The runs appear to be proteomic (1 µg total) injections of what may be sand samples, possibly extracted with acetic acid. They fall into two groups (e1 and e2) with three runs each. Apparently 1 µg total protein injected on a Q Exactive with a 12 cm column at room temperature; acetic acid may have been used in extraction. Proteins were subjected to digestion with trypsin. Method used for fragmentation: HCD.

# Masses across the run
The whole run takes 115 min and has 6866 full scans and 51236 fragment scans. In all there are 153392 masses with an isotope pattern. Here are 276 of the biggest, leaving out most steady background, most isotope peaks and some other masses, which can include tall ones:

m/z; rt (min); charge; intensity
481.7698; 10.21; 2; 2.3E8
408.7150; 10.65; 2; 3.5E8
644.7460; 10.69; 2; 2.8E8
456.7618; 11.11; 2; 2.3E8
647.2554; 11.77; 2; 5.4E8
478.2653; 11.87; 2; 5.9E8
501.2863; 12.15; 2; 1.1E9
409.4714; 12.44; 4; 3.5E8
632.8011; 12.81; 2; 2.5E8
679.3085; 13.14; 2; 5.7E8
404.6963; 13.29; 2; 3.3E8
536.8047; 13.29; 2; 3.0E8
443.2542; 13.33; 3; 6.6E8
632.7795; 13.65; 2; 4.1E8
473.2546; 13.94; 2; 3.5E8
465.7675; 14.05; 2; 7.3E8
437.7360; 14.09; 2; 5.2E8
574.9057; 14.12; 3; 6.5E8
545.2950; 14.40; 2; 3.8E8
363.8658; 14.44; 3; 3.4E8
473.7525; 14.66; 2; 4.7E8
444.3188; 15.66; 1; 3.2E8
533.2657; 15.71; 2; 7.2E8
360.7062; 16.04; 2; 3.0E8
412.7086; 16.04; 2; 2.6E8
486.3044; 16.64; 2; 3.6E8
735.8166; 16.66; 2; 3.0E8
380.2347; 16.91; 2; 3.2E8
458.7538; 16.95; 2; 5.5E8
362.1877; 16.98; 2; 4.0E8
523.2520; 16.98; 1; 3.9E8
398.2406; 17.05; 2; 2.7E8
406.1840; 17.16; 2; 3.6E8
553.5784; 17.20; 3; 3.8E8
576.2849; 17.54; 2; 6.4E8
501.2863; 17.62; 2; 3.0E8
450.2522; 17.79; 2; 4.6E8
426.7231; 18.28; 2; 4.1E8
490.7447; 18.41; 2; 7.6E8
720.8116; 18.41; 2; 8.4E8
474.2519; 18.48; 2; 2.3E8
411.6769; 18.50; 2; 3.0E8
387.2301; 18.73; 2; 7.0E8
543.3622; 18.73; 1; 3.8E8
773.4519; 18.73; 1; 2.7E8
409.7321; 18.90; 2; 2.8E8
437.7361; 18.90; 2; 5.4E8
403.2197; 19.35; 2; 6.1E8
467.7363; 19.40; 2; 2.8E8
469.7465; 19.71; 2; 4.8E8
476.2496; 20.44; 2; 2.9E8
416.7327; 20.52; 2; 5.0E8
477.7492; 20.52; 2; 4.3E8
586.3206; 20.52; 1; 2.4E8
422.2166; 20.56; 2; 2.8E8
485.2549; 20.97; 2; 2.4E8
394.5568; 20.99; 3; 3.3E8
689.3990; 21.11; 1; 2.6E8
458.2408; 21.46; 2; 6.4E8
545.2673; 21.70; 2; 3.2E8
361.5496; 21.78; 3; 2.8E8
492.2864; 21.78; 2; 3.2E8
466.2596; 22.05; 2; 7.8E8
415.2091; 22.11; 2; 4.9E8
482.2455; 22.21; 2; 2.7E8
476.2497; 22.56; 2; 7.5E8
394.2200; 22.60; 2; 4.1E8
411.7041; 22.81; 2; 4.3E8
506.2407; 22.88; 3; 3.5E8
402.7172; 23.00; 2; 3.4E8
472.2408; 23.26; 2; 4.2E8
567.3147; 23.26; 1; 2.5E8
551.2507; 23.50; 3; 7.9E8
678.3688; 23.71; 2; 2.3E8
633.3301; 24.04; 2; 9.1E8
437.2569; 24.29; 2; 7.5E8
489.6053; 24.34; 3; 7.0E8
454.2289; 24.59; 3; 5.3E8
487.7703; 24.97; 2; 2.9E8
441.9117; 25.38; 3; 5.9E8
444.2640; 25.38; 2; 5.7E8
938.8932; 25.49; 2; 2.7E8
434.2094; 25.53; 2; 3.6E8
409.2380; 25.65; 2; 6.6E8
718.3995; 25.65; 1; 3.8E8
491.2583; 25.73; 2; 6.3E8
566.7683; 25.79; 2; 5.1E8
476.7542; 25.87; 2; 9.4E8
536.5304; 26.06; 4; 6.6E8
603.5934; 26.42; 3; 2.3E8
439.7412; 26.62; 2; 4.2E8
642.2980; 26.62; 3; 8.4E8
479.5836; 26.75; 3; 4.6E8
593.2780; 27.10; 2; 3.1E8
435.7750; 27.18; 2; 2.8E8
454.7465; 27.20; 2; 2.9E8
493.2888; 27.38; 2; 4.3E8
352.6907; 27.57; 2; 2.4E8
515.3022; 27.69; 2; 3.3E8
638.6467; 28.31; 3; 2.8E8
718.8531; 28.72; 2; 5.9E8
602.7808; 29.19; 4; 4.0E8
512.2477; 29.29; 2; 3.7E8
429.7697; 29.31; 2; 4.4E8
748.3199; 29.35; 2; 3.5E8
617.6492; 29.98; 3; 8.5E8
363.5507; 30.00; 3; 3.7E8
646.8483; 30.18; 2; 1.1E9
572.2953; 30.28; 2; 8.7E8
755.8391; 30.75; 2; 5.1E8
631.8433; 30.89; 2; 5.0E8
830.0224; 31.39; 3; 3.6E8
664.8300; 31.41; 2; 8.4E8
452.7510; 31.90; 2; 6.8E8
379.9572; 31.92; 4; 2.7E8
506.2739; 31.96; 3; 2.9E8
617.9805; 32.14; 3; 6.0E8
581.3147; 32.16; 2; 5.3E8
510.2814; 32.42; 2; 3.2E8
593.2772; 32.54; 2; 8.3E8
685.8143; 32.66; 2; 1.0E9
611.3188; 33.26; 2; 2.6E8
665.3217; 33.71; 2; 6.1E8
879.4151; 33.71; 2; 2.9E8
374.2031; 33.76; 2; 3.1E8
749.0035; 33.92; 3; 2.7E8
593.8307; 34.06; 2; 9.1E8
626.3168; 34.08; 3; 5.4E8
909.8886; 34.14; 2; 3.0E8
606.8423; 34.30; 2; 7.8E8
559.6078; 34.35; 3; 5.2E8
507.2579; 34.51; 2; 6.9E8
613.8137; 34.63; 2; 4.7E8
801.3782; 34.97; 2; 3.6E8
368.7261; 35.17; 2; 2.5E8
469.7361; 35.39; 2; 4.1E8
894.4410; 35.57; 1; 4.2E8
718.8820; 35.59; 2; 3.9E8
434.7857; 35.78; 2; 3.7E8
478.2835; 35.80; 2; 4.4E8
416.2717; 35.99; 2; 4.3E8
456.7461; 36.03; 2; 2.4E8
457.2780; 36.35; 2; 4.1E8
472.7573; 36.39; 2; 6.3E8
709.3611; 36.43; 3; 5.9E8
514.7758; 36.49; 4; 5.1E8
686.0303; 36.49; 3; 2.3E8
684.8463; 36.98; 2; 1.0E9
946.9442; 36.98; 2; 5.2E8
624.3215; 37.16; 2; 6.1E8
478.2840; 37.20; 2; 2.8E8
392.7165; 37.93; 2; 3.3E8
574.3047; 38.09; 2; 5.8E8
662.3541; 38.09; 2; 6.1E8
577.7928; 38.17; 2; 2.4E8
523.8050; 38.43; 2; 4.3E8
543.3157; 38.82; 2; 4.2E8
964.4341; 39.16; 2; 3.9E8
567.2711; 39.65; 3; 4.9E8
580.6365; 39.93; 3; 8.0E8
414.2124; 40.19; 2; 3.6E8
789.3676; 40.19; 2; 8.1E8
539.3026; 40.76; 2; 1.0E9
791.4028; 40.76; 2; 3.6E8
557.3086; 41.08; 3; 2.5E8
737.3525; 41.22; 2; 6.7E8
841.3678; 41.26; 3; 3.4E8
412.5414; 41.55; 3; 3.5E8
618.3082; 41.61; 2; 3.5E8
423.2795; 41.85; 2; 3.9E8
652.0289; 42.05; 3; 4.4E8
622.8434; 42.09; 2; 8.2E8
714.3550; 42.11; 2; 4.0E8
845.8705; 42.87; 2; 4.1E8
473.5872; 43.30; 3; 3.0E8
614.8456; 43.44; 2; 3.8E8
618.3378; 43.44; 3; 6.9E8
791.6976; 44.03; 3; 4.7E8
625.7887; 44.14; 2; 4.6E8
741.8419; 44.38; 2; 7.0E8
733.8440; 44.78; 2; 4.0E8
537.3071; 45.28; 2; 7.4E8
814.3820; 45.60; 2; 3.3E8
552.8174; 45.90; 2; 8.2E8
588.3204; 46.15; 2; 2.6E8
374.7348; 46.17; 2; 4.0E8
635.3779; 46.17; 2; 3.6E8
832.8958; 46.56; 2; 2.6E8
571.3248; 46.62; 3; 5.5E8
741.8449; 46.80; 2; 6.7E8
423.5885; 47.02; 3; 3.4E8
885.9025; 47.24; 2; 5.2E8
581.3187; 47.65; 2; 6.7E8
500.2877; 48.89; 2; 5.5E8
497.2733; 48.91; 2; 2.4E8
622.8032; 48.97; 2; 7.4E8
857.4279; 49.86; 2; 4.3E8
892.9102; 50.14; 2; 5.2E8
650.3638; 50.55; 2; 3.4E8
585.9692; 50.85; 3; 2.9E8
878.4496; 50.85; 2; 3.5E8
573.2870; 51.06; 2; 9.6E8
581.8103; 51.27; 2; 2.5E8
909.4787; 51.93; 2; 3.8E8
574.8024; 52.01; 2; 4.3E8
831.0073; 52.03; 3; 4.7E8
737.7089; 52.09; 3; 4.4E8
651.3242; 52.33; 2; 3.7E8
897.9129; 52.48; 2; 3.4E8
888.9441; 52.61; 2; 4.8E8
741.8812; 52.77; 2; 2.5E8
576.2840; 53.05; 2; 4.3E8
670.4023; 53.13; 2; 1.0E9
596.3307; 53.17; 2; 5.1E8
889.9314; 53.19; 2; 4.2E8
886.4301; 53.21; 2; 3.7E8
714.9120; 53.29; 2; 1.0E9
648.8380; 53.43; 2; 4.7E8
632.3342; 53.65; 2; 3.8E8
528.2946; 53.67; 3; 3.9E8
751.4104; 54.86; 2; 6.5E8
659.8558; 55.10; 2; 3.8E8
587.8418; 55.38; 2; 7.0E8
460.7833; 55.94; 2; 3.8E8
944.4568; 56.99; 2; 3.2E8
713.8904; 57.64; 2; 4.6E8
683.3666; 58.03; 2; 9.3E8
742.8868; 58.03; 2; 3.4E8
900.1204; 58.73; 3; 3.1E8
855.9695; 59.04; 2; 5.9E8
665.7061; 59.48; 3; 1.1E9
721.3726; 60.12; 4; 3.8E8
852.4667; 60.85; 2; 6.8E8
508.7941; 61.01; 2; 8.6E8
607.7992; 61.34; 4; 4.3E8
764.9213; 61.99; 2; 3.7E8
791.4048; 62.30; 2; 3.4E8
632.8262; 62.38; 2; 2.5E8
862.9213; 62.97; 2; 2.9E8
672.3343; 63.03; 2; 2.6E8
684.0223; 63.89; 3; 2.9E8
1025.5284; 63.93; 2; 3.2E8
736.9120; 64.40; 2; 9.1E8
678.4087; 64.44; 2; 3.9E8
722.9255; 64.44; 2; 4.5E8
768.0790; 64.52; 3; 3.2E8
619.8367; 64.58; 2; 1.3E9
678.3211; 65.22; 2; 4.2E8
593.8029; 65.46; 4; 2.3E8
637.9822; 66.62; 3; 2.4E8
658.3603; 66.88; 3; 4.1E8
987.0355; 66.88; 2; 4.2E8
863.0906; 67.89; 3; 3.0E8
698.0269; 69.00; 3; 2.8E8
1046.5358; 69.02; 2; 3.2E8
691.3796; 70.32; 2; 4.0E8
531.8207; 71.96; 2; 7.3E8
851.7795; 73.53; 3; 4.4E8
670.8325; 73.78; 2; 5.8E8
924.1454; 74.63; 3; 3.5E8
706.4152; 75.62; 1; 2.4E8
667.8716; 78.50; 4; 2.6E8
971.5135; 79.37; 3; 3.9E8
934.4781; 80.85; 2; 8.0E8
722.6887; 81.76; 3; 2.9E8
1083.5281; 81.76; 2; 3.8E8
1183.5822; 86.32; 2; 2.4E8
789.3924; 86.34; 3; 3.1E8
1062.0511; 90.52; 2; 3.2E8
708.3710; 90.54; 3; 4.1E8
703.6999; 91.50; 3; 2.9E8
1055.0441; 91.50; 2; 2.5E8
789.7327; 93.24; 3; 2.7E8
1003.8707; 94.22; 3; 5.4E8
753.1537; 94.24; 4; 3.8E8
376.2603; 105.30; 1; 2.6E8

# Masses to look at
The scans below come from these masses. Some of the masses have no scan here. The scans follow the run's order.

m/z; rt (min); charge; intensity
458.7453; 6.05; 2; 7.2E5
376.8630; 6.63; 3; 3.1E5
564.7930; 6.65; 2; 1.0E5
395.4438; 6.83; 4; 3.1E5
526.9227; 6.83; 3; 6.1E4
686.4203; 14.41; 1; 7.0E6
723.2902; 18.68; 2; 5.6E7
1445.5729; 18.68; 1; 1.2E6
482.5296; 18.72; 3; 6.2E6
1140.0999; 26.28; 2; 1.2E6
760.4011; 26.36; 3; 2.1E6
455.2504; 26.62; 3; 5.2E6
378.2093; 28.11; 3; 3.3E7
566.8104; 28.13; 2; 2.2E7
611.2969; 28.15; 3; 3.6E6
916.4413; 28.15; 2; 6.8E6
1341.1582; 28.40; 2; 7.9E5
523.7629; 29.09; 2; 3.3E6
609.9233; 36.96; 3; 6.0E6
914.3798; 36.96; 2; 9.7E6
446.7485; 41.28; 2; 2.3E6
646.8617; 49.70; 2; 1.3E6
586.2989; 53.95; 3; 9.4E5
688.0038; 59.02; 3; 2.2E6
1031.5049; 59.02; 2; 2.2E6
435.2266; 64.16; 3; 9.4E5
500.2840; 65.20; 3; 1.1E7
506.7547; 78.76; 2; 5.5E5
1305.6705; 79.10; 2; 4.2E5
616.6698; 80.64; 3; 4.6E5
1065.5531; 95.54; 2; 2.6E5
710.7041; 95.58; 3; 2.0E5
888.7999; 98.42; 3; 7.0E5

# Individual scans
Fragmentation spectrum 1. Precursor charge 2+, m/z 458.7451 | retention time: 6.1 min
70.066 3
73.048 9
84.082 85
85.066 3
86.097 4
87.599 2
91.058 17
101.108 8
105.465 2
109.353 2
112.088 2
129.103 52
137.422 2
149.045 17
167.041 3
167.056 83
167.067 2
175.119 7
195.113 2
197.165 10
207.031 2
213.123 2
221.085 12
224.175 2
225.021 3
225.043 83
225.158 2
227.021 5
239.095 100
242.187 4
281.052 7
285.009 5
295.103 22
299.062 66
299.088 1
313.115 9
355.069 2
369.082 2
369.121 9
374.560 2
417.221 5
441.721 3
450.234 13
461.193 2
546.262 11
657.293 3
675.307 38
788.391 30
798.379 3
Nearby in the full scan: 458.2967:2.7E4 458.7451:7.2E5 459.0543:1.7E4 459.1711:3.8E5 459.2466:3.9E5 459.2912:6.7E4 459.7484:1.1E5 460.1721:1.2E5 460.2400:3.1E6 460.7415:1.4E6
Assigned peaks: y1 +R at 175.12, y3 +QN at 417.22, y4 +E at 546.26, y5 +E at 675.31, y6 +L at 788.39, b2 +KL at 242.19, y5-H2O at 657.29, b2-H2O at 224.18, b2-NH3 at 225.16, a1 at 101.11, p-NH3²⁺ at 450.23, Imm-K-NH3 at 84.08, Imm-L/I at 86.10, Imm-R-NH3 at 112.09
Best hit: KLEEQNR
Chance of being right: 99%

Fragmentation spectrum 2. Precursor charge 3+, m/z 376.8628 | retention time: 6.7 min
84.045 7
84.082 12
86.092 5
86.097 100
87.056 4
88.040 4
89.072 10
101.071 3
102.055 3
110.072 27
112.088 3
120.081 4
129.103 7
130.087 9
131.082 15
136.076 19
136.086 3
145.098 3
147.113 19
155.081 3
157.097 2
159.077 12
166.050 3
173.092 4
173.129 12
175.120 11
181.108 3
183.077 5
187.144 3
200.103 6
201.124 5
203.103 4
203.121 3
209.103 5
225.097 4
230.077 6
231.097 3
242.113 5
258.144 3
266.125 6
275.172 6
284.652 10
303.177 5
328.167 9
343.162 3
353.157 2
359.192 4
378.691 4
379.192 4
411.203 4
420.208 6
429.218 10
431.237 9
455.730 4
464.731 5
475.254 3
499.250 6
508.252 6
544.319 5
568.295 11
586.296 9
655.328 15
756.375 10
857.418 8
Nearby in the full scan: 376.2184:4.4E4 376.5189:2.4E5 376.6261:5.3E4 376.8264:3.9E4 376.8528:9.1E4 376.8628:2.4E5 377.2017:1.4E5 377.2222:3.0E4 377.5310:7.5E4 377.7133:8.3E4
Assigned peaks: y1 +R at 175.12, y2 +Q at 303.18, y3 +Q at 431.24, y4 +H at 568.30, y4²⁺ at 284.65, y5 +S at 655.33, y5²⁺ at 328.17, y6 +T at 756.38, y6²⁺ at 378.69, y7 +T at 857.42, y7²⁺ at 429.22, y8²⁺ +A at 464.73, y9²⁺ +S at 508.25, b2 +LS at 201.12, y7-H2O²⁺ at 420.21, y8-H2O²⁺ at 455.73, y9-H2O²⁺ at 499.25, a2 at 173.13, internal SA-CO at 131.08, internal AT-CO at 145.10, internal AT-H2O at 155.08, internal SA at 159.08, internal AT at 173.09, internal TT at 203.10, internal SH at 225.10, internal HQ at 266.13, internal SHQ at 353.16, Imm-Q-NH3 at 84.05, Imm-L/I at 86.10, Imm-Q at 101.07, Imm-H at 110.07, Imm-R-NH3 at 112.09
Best hit: LSATTSHQQR
Chance of being right: 99%

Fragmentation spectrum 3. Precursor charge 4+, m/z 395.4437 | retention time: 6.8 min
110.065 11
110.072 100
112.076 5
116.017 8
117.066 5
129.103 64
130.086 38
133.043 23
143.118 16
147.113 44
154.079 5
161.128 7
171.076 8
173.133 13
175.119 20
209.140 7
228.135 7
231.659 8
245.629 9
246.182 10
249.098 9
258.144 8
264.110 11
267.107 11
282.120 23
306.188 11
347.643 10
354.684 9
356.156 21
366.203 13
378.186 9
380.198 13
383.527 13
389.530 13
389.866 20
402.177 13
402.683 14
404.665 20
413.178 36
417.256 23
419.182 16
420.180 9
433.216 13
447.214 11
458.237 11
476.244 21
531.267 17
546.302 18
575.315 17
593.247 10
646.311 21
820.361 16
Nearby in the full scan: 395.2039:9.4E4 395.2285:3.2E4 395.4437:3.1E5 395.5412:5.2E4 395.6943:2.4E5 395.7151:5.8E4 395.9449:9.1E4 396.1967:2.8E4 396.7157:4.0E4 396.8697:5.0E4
Assigned peaks: y1 +K at 147.11, y3 +NR at 417.26, y4 +E at 546.30, y6 +C(cam)N at 820.36, y9²⁺ +AGI at 531.27, y11³⁺ +HV at 433.22, b3 +SGH at 282.12, b4 +H at 419.18, b7 +VAG at 646.31, b8²⁺ +I at 380.20, y1-H2O at 129.10, y1-NH3 at 130.09, y6-NH3²⁺ at 402.18, b3-H2O at 264.11, a2 at 117.07, internal VAG at 228.14, Imm-H at 110.07, Imm-C(cam) at 133.04
Best hit: SGHHVAGIC(cam)NENRK
Chance of being right: 99%

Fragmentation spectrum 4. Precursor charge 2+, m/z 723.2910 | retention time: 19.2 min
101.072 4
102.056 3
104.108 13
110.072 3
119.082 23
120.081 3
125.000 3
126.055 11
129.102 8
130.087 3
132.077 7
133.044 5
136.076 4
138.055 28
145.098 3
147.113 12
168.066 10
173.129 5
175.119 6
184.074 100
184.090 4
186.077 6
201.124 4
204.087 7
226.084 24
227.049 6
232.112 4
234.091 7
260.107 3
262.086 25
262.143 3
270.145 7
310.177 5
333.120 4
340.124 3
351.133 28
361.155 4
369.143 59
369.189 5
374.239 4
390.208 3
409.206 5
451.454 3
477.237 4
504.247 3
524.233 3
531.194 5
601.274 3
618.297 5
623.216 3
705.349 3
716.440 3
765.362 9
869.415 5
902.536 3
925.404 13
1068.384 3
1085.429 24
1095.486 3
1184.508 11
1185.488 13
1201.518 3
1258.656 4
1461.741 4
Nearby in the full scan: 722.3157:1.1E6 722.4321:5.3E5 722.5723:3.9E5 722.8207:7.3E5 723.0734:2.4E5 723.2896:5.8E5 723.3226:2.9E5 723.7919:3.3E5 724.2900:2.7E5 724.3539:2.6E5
Assigned peaks: y1 +R at 175.12, y3 +TN at 390.21, y4 +N at 504.25, y5 +N at 618.30, y6 +F at 765.36, y7 +C(cam) at 925.40, y8 +C(cam) at 1085.43, y9 +V at 1184.51, b2 +TC(cam) at 262.09, b3 +V at 361.16, y5-NH3 at 601.27, y8-NH3 at 1068.38, a2 at 234.09, Imm-F at 120.08, Imm-C(cam) at 133.04
Best hit: TC(cam)VC(cam)C(cam)FNNTNR
Chance of being right: 99%

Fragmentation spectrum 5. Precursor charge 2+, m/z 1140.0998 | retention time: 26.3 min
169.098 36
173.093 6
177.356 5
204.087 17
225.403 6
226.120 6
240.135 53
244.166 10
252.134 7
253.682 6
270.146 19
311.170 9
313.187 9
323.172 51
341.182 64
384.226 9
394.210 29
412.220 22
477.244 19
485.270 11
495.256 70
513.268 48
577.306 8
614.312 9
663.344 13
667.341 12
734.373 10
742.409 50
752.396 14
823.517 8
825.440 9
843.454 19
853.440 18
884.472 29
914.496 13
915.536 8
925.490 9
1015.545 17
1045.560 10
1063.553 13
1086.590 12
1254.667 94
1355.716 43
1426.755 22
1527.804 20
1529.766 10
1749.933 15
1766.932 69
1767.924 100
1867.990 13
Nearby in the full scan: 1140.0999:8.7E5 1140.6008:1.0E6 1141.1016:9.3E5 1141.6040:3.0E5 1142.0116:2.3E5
Assigned peaks: y2 +PK at 244.17, y8 at 742.41, y9 +T at 843.45, y10 +A at 914.50, y11 +T at 1015.55, y12 +A at 1086.59, y14 +PA at 1254.67, y15 +T at 1355.72, y16 +A at 1426.76, y17 +T at 1527.80, y20 +PAA at 1766.93, y21 +T at 1867.99, b2 +AT at 173.09, b3 +P at 270.15, b4 +A at 341.18, b5 +A at 412.22, b6 +T at 513.27, b9 +PAA at 752.40, b10 +T at 853.44, y4-H2O at 384.23, y5-H2O at 485.27, y21-H2O²⁺ at 925.49, b3-H2O at 252.13, b4-H2O at 323.17, b5-H2O at 394.21, b6-H2O at 495.26, b8-H2O at 663.34, a4 at 313.19, internal PA at 169.10, internal PAA at 240.14, y20 iso1 at 1767.92
Best hit: ATPAATPAATATPAATATPAATGTPK
Chance of being right: 99%

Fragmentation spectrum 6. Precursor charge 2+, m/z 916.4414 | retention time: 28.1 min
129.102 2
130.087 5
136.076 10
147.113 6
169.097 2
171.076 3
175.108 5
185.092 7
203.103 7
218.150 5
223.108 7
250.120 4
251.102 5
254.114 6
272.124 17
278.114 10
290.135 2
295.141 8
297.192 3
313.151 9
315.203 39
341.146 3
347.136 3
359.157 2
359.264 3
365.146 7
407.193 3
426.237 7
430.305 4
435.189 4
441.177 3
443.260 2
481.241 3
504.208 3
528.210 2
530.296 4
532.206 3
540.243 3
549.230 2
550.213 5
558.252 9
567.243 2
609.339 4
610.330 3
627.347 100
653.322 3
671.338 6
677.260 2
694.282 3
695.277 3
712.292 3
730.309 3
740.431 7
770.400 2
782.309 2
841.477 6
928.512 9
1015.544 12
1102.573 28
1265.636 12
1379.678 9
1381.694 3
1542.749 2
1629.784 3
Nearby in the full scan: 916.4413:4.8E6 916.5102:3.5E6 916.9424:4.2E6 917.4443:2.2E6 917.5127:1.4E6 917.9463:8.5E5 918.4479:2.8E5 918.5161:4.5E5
Assigned peaks: y1 +K at 147.11, y2 +A at 218.15, y3 +P at 315.20, y4 +Q at 443.26, y5 +S at 530.30, y6 +P at 627.35, y7 +I at 740.43, y8 +T at 841.48, y9 +S at 928.51, y10 +S at 1015.54, y11 +S at 1102.57, y12 +Y at 1265.64, y13 +N at 1379.68, y14 +Y at 1542.75, y15 +S at 1629.78, b2 +TT at 203.10, b3 +S at 290.14, b5 +YN at 567.24, b6 +Y at 730.31, y1-H2O at 129.10, y1-NH3 at 130.09, y3-H2O at 297.19, y4-NH3 at 426.24, y6-H2O at 609.34, b2-H2O at 185.09, b3-H2O at 272.12, b4-H2O at 435.19, b5-H2O at 549.23, b5-NH3 at 550.21, b6-H2O at 712.29, a2 at 175.11, internal PA at 169.10, internal SY-CO at 223.11, internal YN-CO at 250.12, internal SY at 251.10, internal YN at 278.11, internal PSQ-H2O at 295.14, internal PSQ at 313.15, internal SYN-H2O at 347.14, internal SYN at 365.15, internal YNY at 441.18, internal PSQPA at 481.24, internal SYNY at 528.21, Imm-Y at 136.08
Best hit: TTSYNYSSSTIPSQPAK
Chance of being right: 99%

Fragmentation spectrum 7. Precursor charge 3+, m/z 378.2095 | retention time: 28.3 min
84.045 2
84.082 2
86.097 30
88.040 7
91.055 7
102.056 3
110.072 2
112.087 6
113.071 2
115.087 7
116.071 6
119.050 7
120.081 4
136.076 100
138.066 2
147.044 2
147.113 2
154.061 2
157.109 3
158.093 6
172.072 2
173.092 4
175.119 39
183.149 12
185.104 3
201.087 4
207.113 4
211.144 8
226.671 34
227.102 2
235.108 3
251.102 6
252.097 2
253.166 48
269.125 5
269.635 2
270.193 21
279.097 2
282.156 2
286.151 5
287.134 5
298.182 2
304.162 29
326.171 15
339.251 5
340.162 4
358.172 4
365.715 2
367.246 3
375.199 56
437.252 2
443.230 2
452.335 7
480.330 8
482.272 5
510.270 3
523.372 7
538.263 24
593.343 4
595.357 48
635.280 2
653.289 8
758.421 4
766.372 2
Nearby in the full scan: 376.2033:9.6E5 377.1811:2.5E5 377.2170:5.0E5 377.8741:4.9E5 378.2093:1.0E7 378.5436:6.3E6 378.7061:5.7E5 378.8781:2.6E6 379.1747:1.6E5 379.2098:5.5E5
Assigned peaks: y1 +R at 175.12, y2 +E at 304.16, y3 +A at 375.20, y4 +Y at 538.26, y4²⁺ at 269.64, y5 +D at 653.29, y6 +L at 766.37, y8²⁺ +RP at 510.27, b2 +LR at 270.19, b3 +P at 367.25, b4 +L at 480.33, b5 +D at 595.36, b5²⁺ at 298.18, b6 +Y at 758.42, y1-H2O at 157.11, y1-NH3 at 158.09, y2-H2O at 286.15, y2-NH3 at 287.13, y3-NH3 at 358.17, y5-H2O at 635.28, b2-NH3 at 253.17, a3 at 339.25, a4 at 452.34, internal AE-CO at 173.09, internal PL-CO at 183.15, internal AE at 201.09, internal YA-CO at 207.11, internal PL at 211.14, internal YA at 235.11, internal DY-CO at 251.10, internal DY at 279.10, internal PLD at 326.17, internal RPLD at 482.27, Imm-E-H2O at 84.05, Imm-L/I at 86.10, Imm-D at 88.04, Imm-E at 102.06, Imm-R-NH3 at 112.09, Imm-Y at 136.08
Best hit: LRPLDYAER
Chance of being right: 99%

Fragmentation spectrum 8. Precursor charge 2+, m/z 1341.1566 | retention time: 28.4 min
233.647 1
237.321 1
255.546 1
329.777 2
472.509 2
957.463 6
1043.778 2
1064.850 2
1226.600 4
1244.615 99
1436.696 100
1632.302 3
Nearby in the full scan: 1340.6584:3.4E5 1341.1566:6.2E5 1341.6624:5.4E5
Assigned peaks: no ion series assigned
Best hit: not identified

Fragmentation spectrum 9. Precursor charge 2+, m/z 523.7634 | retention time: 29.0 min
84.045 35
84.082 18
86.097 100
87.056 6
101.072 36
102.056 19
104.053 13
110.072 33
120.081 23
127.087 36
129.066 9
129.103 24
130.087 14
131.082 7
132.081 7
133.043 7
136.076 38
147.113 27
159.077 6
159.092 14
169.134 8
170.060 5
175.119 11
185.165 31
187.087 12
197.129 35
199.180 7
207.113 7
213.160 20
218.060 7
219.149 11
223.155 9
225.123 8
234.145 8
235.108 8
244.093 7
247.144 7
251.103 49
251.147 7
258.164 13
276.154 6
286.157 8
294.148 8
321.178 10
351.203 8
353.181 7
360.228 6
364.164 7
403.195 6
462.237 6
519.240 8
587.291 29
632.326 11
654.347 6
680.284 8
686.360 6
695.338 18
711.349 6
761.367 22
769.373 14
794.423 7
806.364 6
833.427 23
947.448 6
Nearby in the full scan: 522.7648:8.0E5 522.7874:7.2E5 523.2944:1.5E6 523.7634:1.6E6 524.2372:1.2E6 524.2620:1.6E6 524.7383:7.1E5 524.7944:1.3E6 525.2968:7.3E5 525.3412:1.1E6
Assigned peaks: y1 +K at 147.11, y2 +E at 276.15, y4 +NE at 519.24, y5 +I at 632.33, y6 +E at 761.37, y7 +W at 947.45, b2 +VW at 286.16, y1-H2O at 129.10, y1-NH3 at 130.09, a2 at 258.16, Imm-E-H2O at 84.05, Imm-K-NH3 at 84.08, Imm-L/I at 86.10, Imm-N at 87.06, Imm-E at 102.06, Imm-W at 159.09
Best hit: VWEINEEK
Chance of being right: 99%

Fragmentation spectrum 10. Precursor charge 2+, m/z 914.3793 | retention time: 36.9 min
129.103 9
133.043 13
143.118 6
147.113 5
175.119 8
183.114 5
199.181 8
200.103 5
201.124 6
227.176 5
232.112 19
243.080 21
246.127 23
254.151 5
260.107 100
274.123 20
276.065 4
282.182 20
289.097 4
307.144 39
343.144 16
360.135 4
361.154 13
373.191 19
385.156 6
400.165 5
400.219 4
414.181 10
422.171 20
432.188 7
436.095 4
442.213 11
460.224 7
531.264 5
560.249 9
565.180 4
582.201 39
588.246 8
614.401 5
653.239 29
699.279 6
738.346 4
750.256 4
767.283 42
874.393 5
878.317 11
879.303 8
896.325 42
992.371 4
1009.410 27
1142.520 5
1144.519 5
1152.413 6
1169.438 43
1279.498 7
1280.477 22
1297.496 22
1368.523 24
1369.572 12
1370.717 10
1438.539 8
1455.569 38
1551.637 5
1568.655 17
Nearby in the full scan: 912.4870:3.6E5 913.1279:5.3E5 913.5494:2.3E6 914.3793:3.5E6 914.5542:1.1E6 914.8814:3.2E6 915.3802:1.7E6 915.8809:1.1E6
Assigned peaks: y1 +K at 147.11, y2 +C(cam) at 307.14, y3 +D at 422.17, y4 +C(cam) at 582.20, y5 +A at 653.24, y6 +N at 767.28, y7 +E at 896.33, y8 +I at 1009.41, y9 +C(cam) at 1169.44, y10 +Q at 1297.50, y12 +SA at 1455.57, y13 +L at 1568.66, b2 +VC(cam) at 260.11, b3 +L at 373.19, b4 +S at 460.22, b5 +A at 531.26, y1-H2O at 129.10, y4-NH3 at 565.18, y6-NH3 at 750.26, y7-H2O at 878.32, y7-NH3 at 879.30, y9-NH3 at 1152.41, y10-H2O at 1279.50, y10-NH3 at 1280.48, y12-NH3 at 1438.54, y13-NH3 at 1551.64, b4-H2O at 442.21, a2 at 232.11, internal LS-H2O at 183.11, internal AQ at 200.10, internal LS at 201.12, internal C(cam)L-CO at 246.13, internal C(cam)L at 274.12, internal C(cam)D at 276.07, internal QC(cam) at 289.10, internal C(cam)LS-H2O at 343.14, internal AQC(cam) at 360.14, internal C(cam)LS at 361.15, internal LSAQ at 400.22, internal C(cam)DC(cam) at 436.10, Imm-C(cam) at 133.04
Best hit: VC(cam)LSAQC(cam)IENAC(cam)DC(cam)K
Chance of being right: 99%

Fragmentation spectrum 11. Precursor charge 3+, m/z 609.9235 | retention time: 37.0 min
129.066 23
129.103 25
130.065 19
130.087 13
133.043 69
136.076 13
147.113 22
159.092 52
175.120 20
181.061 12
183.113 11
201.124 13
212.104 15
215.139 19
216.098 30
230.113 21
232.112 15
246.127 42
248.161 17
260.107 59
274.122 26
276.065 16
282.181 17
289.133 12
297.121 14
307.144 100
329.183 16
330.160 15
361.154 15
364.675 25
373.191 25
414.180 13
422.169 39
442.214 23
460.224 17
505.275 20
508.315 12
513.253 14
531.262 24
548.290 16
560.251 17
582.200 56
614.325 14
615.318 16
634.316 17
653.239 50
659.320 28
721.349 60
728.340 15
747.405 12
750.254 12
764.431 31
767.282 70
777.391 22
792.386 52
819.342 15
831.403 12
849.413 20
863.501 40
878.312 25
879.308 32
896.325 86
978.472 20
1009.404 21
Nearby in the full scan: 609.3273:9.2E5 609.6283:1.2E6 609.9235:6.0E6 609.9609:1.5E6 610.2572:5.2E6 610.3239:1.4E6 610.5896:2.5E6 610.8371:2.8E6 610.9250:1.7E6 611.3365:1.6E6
The same neutral mass as scan 10, at another charge and at about the same time. Recurring here: scan 10's y1, y2, y3, y4, y5, y6, y7 and y8.
Assigned peaks: y1 +K at 147.11, y2 +C(cam) at 307.14, y3 +D at 422.17, y4 +C(cam) at 582.20, y5 +A at 653.24, y6 +N at 767.28, y7 +E at 896.33, y8 +I at 1009.40, b2 +VC(cam) at 260.11, b3 +L at 373.19, b4 +S at 460.22, b5 +A at 531.26, b6 +Q at 659.32, b7 +C(cam) at 819.34, y1-H2O at 129.10, y1-NH3 at 130.09, y2-H2O at 289.13, y6-NH3 at 750.25, y7-H2O at 878.31, b4-H2O at 442.21, b5-H2O at 513.25, a2 at 232.11, internal LS-H2O at 183.11, internal LS at 201.12, internal C(cam)L-CO at 246.13, internal C(cam)L at 274.12, internal C(cam)D at 276.07, internal C(cam)LS at 361.15, Imm-C(cam) at 133.04
Best hit: VC(cam)LSAQC(cam)IENAC(cam)DC(cam)K
Chance of being right: 99%
Likely co-fragmented peptide: GATQVQQFLTK (2+), giving b2 at 129.07, b3 at 230.11, y2 at 248.16, y4 at 508.32, y6 at 764.43, y7 at 863.50

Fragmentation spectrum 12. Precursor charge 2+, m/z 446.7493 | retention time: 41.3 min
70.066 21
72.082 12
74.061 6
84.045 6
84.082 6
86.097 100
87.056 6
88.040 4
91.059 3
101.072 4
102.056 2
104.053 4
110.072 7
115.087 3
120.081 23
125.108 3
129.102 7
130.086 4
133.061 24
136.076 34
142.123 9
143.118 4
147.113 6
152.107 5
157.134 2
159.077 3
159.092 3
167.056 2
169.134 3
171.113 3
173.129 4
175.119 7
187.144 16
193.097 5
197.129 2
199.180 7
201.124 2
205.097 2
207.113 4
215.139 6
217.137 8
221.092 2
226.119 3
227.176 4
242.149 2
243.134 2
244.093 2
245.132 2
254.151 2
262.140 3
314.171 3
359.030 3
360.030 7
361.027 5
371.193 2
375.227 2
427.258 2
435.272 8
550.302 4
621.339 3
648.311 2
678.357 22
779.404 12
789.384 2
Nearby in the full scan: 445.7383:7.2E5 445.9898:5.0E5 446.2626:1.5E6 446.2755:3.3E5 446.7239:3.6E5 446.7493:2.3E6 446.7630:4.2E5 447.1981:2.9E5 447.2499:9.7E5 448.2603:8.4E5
Assigned peaks: y1 +R at 175.12, y3 +LF at 435.27, y4 +D at 550.30, y5 +A at 621.34, y6 +G at 678.36, y7 +T at 779.40, b2 +LT at 215.14, b2-H2O at 197.13, b3-H2O at 254.15, a2 at 187.14, internal TG at 159.08, internal GAD at 244.09, Imm-T at 74.06, Imm-L/I at 86.10, Imm-D at 88.04, Imm-F at 120.08
Best hit: LTGADLFR
Chance of being right: 98%

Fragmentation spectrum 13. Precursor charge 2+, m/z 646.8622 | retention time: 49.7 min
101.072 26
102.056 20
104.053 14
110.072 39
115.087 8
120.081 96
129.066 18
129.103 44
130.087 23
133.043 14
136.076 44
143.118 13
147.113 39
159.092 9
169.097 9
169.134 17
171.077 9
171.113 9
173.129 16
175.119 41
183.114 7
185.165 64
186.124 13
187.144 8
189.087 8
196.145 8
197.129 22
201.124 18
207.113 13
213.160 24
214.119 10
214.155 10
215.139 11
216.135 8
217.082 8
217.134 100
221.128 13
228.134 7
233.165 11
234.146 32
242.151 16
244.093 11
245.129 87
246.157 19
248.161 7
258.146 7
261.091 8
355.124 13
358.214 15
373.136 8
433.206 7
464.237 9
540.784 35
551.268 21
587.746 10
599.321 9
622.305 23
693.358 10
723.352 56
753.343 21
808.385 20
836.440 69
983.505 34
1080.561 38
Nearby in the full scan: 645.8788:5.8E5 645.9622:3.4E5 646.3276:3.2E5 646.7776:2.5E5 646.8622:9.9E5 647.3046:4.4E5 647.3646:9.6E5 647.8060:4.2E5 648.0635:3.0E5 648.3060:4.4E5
Assigned peaks: y1 +K at 147.11, y2 +S at 234.15, y4 +TE at 464.24, y5 +S at 551.27, y6 +A at 622.31, y7 +T at 723.35, y8 +L at 836.44, y9 +F at 983.51, y10 +P at 1080.56, y10²⁺ at 540.78, b2 +VL at 213.16, y1-H2O at 129.10, y1-NH3 at 130.09, y2-H2O at 216.14, a2 at 185.17, internal LPF at 358.21, Imm-E at 102.06, Imm-F at 120.08
Best hit: VLPFLTASTESK
Chance of being right: 99%
Likely co-fragmented peptide: EDQIDFLEER (2+), giving y1 at 175.12, b3 at 373.14, y3 at 433.21, y5 at 693.36, y6 at 808.39

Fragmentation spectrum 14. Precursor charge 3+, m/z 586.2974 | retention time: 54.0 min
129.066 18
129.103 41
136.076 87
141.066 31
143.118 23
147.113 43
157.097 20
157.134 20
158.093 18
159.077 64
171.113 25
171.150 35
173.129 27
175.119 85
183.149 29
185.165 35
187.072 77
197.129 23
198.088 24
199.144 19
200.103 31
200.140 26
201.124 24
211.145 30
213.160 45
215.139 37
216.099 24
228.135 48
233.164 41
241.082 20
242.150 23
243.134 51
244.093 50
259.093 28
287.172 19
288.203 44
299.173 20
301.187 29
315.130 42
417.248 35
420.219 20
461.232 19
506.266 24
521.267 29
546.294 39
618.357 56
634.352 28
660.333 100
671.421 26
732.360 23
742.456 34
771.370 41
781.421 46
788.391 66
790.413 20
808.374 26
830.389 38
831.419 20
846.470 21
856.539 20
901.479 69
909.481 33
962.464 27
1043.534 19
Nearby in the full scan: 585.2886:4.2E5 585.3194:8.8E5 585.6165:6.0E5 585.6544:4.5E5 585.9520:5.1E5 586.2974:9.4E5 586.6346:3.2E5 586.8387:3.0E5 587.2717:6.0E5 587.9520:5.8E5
Assigned peaks: y1 +R at 175.12, y2 +I at 288.20, y3 +E at 417.25, y4 +E at 546.29, y5 +N at 660.33, y6 +Q at 788.39, y7 +L at 901.48, b2 +GE at 187.07, b3 +Q at 315.13, y1-NH3 at 158.09, y6-NH3 at 771.37, a2 at 159.08
Best hit: GEQEIVAQ(deam)LQNEEIR
Chance of being right: 75%
Close rivals: GEQEIVAQLQNEEIR picked at isotope +1, 10%; GEQ(deam)EIVAQLQNEEIR, 5%

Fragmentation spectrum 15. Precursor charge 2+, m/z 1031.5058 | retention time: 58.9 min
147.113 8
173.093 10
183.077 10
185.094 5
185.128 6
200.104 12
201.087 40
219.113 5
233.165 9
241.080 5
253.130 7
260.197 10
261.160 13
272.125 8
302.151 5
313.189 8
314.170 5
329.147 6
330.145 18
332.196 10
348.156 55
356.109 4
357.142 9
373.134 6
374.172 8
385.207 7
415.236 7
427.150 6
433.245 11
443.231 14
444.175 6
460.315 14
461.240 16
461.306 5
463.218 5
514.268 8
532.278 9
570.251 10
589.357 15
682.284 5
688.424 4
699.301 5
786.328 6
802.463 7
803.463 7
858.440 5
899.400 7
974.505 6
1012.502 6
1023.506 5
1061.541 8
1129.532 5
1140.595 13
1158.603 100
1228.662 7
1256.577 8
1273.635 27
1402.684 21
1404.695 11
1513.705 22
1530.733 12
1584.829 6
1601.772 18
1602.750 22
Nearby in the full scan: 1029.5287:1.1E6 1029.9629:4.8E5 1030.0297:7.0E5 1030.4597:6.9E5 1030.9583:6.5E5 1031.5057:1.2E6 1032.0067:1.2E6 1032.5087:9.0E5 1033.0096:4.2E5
Assigned peaks: y1 +K at 147.11, y2 +I at 260.20, y4 +SL at 460.32, y5 +E at 589.36, y6 +V at 688.42, y7 +N at 802.46, y10 +SGD at 1061.54, y11 +P at 1158.60, y12 +D at 1273.64, y13 +E at 1402.68, y14 +Q at 1530.73, y15 +A at 1601.77, b2 +EA at 201.09, b3 +F at 348.16, b4 +L at 461.24, b5 +A at 532.28, y11-H2O at 1140.60, y14-NH3 at 1513.71, b2-H2O at 183.08, b3-H2O at 330.15, b4-H2O at 443.23, b5-H2O at 514.27, a2 at 173.09, a4 at 433.25, internal PS at 185.09, internal LA at 185.13, internal AQ at 200.10, internal AF at 219.11, internal FL-CO at 233.17, internal FL at 261.16, internal LAQ at 313.19, internal AQE at 329.15, internal AFL at 332.20, internal DPSG at 357.14, internal QED at 373.13, internal AQED at 444.18, internal PSGDNV at 570.25, y7 iso1 at 803.46
Best hit: EAFLAQEDPSGDNVESLIK
Chance of being right: 99%

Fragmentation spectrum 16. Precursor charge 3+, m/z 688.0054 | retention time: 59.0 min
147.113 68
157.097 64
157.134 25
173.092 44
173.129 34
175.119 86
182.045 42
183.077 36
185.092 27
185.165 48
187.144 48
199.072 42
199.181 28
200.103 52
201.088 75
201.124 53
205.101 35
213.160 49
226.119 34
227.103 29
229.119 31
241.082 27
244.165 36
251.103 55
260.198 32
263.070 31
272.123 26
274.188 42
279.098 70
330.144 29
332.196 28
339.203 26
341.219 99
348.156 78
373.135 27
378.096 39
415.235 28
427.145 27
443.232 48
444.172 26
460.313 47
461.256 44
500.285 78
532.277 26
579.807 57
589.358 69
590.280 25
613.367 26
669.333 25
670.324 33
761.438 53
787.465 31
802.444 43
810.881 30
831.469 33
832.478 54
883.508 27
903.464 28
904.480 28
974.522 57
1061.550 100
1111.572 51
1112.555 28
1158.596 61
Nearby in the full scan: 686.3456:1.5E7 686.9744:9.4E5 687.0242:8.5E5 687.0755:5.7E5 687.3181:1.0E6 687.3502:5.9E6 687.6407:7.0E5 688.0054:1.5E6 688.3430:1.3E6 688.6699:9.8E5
The same neutral mass as scan 15, at another charge and at about the same time. Recurring here: scan 15's b3, b5, y1, y2, y4, y5, y10 and y11.
Assigned peaks: y1 +K at 147.11, y2 +I at 260.20, y3²⁺ +L at 187.14, y4 +S at 460.31, y5 +E at 589.36, y9 at 974.52, y10 +S at 1061.55, y11 +P at 1158.60, y11²⁺ at 579.81, b2 +EA at 201.09, b3 +F at 348.16, b5 +LA at 532.28, b2-H2O at 183.08, b3-H2O at 330.14, b4-H2O at 443.23, a2 at 173.09, internal AFL at 332.20, internal QED at 373.14, internal AQED at 444.17
Best hit: EAFLAQEDPSGDNVESLIK
Chance of being right: 99%

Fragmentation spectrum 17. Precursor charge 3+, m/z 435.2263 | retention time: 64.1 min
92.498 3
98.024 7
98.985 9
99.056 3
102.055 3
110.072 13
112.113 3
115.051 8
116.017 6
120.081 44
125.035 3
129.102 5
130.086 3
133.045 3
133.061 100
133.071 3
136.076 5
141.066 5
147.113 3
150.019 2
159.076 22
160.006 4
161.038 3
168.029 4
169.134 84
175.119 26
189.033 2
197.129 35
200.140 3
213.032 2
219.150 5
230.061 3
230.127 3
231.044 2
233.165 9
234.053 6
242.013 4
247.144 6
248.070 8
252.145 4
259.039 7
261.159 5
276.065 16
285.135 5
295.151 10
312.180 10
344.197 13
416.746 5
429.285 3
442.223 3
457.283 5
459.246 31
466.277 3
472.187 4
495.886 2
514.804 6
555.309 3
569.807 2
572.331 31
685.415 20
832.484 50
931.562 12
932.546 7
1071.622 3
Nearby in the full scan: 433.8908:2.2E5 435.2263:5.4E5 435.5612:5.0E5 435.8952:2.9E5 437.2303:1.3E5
Assigned peaks: y1 +R at 175.12, y2 +H at 312.18, y3 +F at 459.25, y3²⁺ at 230.13, y4 +L at 572.33, y5 +L at 685.42, y6 +F at 832.48, y6²⁺ at 416.75, y7²⁺ +V at 466.28, y8²⁺ +P at 514.80, b2 +DC(cam) at 276.07, b4 +PV at 472.19, y2-NH3 at 295.15, y3-NH3 at 442.22, y4-NH3 at 555.31, a2 at 248.07, internal PV-CO at 169.13, internal PV at 197.13, internal VF-CO at 219.15, internal FL-CO at 233.17, internal VF at 247.14, internal FL at 261.16, internal FH at 285.14, internal PVF at 344.20, internal PVFL at 457.28, Imm-H at 110.07, Imm-F at 120.08, Imm-C(cam) at 133.05
Best hit: DC(cam)PVFLLFHR
Chance of being right: 99%

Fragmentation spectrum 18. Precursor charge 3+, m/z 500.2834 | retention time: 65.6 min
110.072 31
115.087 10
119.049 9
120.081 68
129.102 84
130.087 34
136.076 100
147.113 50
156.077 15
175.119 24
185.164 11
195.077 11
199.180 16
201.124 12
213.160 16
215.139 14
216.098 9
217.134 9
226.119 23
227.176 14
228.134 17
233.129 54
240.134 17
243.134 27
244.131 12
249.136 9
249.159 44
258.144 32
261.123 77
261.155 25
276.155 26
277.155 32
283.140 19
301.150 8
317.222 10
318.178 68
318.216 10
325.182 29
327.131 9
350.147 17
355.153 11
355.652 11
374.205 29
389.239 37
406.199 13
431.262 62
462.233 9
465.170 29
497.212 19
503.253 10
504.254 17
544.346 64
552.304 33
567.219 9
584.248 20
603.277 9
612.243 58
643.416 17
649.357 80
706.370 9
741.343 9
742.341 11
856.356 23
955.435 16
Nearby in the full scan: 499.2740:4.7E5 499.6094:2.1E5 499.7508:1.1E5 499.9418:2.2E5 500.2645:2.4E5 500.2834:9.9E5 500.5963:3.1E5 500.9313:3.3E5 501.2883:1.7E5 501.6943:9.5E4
Assigned peaks: no ion series assigned
Best hit: no confident match
Some peaks fit a peptide that may have been co-isolated: DPDHFPFVLLGNK (3+), giving y1 at 147.11, y2 at 261.16, y3 at 318.18, y4 at 431.26, b4 at 465.17, y5 at 544.35, b5 at 612.24, y6 at 643.42, b8 at 955.44

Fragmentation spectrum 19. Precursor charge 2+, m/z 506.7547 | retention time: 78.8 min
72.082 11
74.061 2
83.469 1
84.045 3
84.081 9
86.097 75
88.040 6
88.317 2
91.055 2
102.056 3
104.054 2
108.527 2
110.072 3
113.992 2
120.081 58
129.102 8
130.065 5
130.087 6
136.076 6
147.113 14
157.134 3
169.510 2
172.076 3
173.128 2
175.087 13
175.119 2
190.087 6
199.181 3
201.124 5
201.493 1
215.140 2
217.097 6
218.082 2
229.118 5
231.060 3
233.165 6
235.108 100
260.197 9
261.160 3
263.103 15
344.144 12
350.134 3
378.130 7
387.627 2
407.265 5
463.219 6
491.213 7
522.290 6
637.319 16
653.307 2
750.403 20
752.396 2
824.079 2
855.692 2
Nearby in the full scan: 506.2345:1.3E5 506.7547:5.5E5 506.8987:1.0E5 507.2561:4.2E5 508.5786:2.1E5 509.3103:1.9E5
Assigned peaks: no ion series assigned
Best hit: unknown

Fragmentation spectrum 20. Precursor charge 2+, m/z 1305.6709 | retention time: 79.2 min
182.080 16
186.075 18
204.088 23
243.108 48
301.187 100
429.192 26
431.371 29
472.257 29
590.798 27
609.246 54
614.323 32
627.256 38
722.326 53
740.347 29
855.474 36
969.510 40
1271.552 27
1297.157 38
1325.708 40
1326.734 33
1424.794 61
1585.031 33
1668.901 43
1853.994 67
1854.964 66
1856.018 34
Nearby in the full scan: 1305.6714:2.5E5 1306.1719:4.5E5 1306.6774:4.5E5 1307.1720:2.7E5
Assigned peaks: y3 +PGK at 301.19, y5 +GN at 472.26, y7 +AA at 614.32, y9 +QL at 855.47, y10 +N at 969.51, y14 at 1325.71, y15 +V at 1424.79, y20 at 1853.99, b2 +QN at 243.11, b3 +W at 429.19, b5-NH3 at 627.26, b6-NH3 at 740.35, p-NH3²⁺ at 1297.16
Best hit: QNWNTIADGSVVTAAINQLAAGNPGK
Chance of being right: 90%

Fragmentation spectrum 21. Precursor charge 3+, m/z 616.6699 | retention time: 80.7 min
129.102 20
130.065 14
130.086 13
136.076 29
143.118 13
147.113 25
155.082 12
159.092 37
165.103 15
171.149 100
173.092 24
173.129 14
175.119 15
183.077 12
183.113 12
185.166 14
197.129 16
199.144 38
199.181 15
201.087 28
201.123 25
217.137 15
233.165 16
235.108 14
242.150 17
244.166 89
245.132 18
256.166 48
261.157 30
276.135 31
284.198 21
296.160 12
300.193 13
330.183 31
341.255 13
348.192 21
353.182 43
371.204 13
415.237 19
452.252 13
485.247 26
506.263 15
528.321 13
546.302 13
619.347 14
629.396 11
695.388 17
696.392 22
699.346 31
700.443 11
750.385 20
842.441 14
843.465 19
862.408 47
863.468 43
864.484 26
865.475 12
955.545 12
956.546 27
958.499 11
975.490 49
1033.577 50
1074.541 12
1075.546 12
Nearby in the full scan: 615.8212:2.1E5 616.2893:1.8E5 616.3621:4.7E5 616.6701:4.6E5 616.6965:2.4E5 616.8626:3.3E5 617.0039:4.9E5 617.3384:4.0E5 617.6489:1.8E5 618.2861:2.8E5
Assigned peaks: y1 +K at 147.11, y3 +HS at 371.20, y4 +N at 485.25, y6 +DV at 699.35, y7 +Y at 862.41, y8 +L at 975.49, b2 +EA at 201.09, y1-H2O at 129.10, y1-NH3 at 130.09, b2-H2O at 183.08, b3-H2O at 296.16, b15-H2O²⁺ at 842.44, a2 at 173.09, internal SLV at 300.19, internal LFS-H2O at 330.18, internal LFS at 348.19, Imm-Y at 136.08
Best hit: EALLFSLVLYDVNHSK
Chance of being right: 99%

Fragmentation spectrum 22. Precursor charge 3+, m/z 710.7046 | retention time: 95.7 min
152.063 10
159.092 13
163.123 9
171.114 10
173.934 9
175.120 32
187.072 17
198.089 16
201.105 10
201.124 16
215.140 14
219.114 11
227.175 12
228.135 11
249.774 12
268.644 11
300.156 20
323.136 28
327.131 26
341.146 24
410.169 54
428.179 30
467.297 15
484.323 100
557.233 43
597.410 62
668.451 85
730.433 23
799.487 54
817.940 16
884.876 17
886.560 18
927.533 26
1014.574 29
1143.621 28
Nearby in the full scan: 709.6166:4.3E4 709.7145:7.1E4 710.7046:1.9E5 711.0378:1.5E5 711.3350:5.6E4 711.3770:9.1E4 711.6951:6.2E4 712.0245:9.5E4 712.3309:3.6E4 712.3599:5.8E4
Assigned peaks: y1 +R at 175.12, y4 +PVL at 484.32, y5 +L at 597.41, y6 +A at 668.45, y7 +M at 799.49, y9 +SQ at 1014.57, y10 +E at 1143.62, b3 +(pyro)-QTQ at 341.15, b4 +S at 428.18, y4-NH3 at 467.30, b3-H2O at 323.14, b4-H2O at 410.17, b5-H2O at 557.23, internal GI at 171.11, internal EG at 187.07, internal LEG at 300.16
Best hit: (pyro)-QTQSFLEGIESQMALPVLR
Chance of being right: 99%

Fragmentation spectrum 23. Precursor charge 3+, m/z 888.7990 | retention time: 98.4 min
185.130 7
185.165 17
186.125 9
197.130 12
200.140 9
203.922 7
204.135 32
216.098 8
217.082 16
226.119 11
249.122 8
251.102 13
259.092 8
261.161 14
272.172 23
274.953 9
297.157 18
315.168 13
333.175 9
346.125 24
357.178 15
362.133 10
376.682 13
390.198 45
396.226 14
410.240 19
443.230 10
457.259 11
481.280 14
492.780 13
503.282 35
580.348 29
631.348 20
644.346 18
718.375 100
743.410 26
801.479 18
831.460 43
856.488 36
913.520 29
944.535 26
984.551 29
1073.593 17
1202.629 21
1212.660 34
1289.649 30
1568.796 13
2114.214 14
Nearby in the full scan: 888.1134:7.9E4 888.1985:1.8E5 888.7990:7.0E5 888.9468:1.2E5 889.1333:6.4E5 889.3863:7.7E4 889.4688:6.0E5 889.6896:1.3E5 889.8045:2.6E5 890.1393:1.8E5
Assigned peaks: y2 +GK at 204.14, y3 +E at 333.18, y4 +G at 390.20, y5 +L at 503.28, y6 +Q at 631.35, y7 +S at 718.38, y8 +L at 831.46, y9 +L at 944.54, y10 +E at 1073.59, y11 +E at 1202.63, y12 +S at 1289.65, b2 +VP at 197.13, b4 +QA at 396.23, b6 +LA at 580.35, b7 +Y at 743.41, b8 +L at 856.49, b9 +G at 913.52, b10 +A at 984.55, b12 +LD at 1212.66, y2-H2O at 186.13, y3-H2O at 315.17, internal AL at 185.13, internal SQ at 216.10, internal SE at 217.08, internal PQ at 226.12, internal YS at 251.10, internal EE at 259.09, internal PQA at 297.16, internal SEE at 346.13, internal GALD at 357.18, internal PQAL at 410.24, internal PQALA at 481.28, internal PQALAY at 644.35
Best hit: VPQALAYLGALDYSEELLSQLGEGK
Chance of being right: 99%

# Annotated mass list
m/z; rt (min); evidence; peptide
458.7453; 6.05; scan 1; KLEEQNR
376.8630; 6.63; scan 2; LSATTSHQQR
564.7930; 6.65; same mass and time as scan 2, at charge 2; LSATTSHQQR
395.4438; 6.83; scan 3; SGHHVAGIC(cam)NENRK
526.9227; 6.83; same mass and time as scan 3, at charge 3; SGHHVAGIC(cam)NENRK
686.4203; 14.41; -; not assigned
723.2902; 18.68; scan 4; TC(cam)VC(cam)C(cam)FNNTNR
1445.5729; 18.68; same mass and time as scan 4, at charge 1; TC(cam)VC(cam)C(cam)FNNTNR
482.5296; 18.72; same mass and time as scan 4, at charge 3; TC(cam)VC(cam)C(cam)FNNTNR
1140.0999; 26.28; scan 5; ATPAATPAATATPAATATPAATGTPK
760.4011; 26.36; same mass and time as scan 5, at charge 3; ATPAATPAATATPAATATPAATGTPK
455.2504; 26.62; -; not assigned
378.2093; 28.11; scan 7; LRPLDYAER
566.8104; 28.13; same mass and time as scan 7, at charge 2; LRPLDYAER
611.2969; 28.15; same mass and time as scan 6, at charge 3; TTSYNYSSSTIPSQPAK
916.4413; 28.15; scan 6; TTSYNYSSSTIPSQPAK
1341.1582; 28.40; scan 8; not assigned
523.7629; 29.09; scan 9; VWEINEEK
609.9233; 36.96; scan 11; VC(cam)LSAQC(cam)IENAC(cam)DC(cam)K
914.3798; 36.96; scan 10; VC(cam)LSAQC(cam)IENAC(cam)DC(cam)K
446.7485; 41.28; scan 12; LTGADLFR
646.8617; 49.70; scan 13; VLPFLTASTESK
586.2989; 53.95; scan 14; GEQEIVAQ(deam)LQNEEIR (modification uncertain)
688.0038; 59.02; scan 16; EAFLAQEDPSGDNVESLIK
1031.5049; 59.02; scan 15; EAFLAQEDPSGDNVESLIK
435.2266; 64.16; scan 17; DC(cam)PVFLLFHR
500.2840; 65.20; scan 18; not assigned
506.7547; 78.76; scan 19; not assigned
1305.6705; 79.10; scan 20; QNWNTIADGSVVTAAINQLAAGNPGK
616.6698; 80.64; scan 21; EALLFSLVLYDVNHSK
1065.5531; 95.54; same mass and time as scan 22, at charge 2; (pyro)-QTQSFLEGIESQMALPVLR
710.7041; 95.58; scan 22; (pyro)-QTQSFLEGIESQMALPVLR
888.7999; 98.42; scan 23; VPQALAYLGALDYSEELLSQLGEGK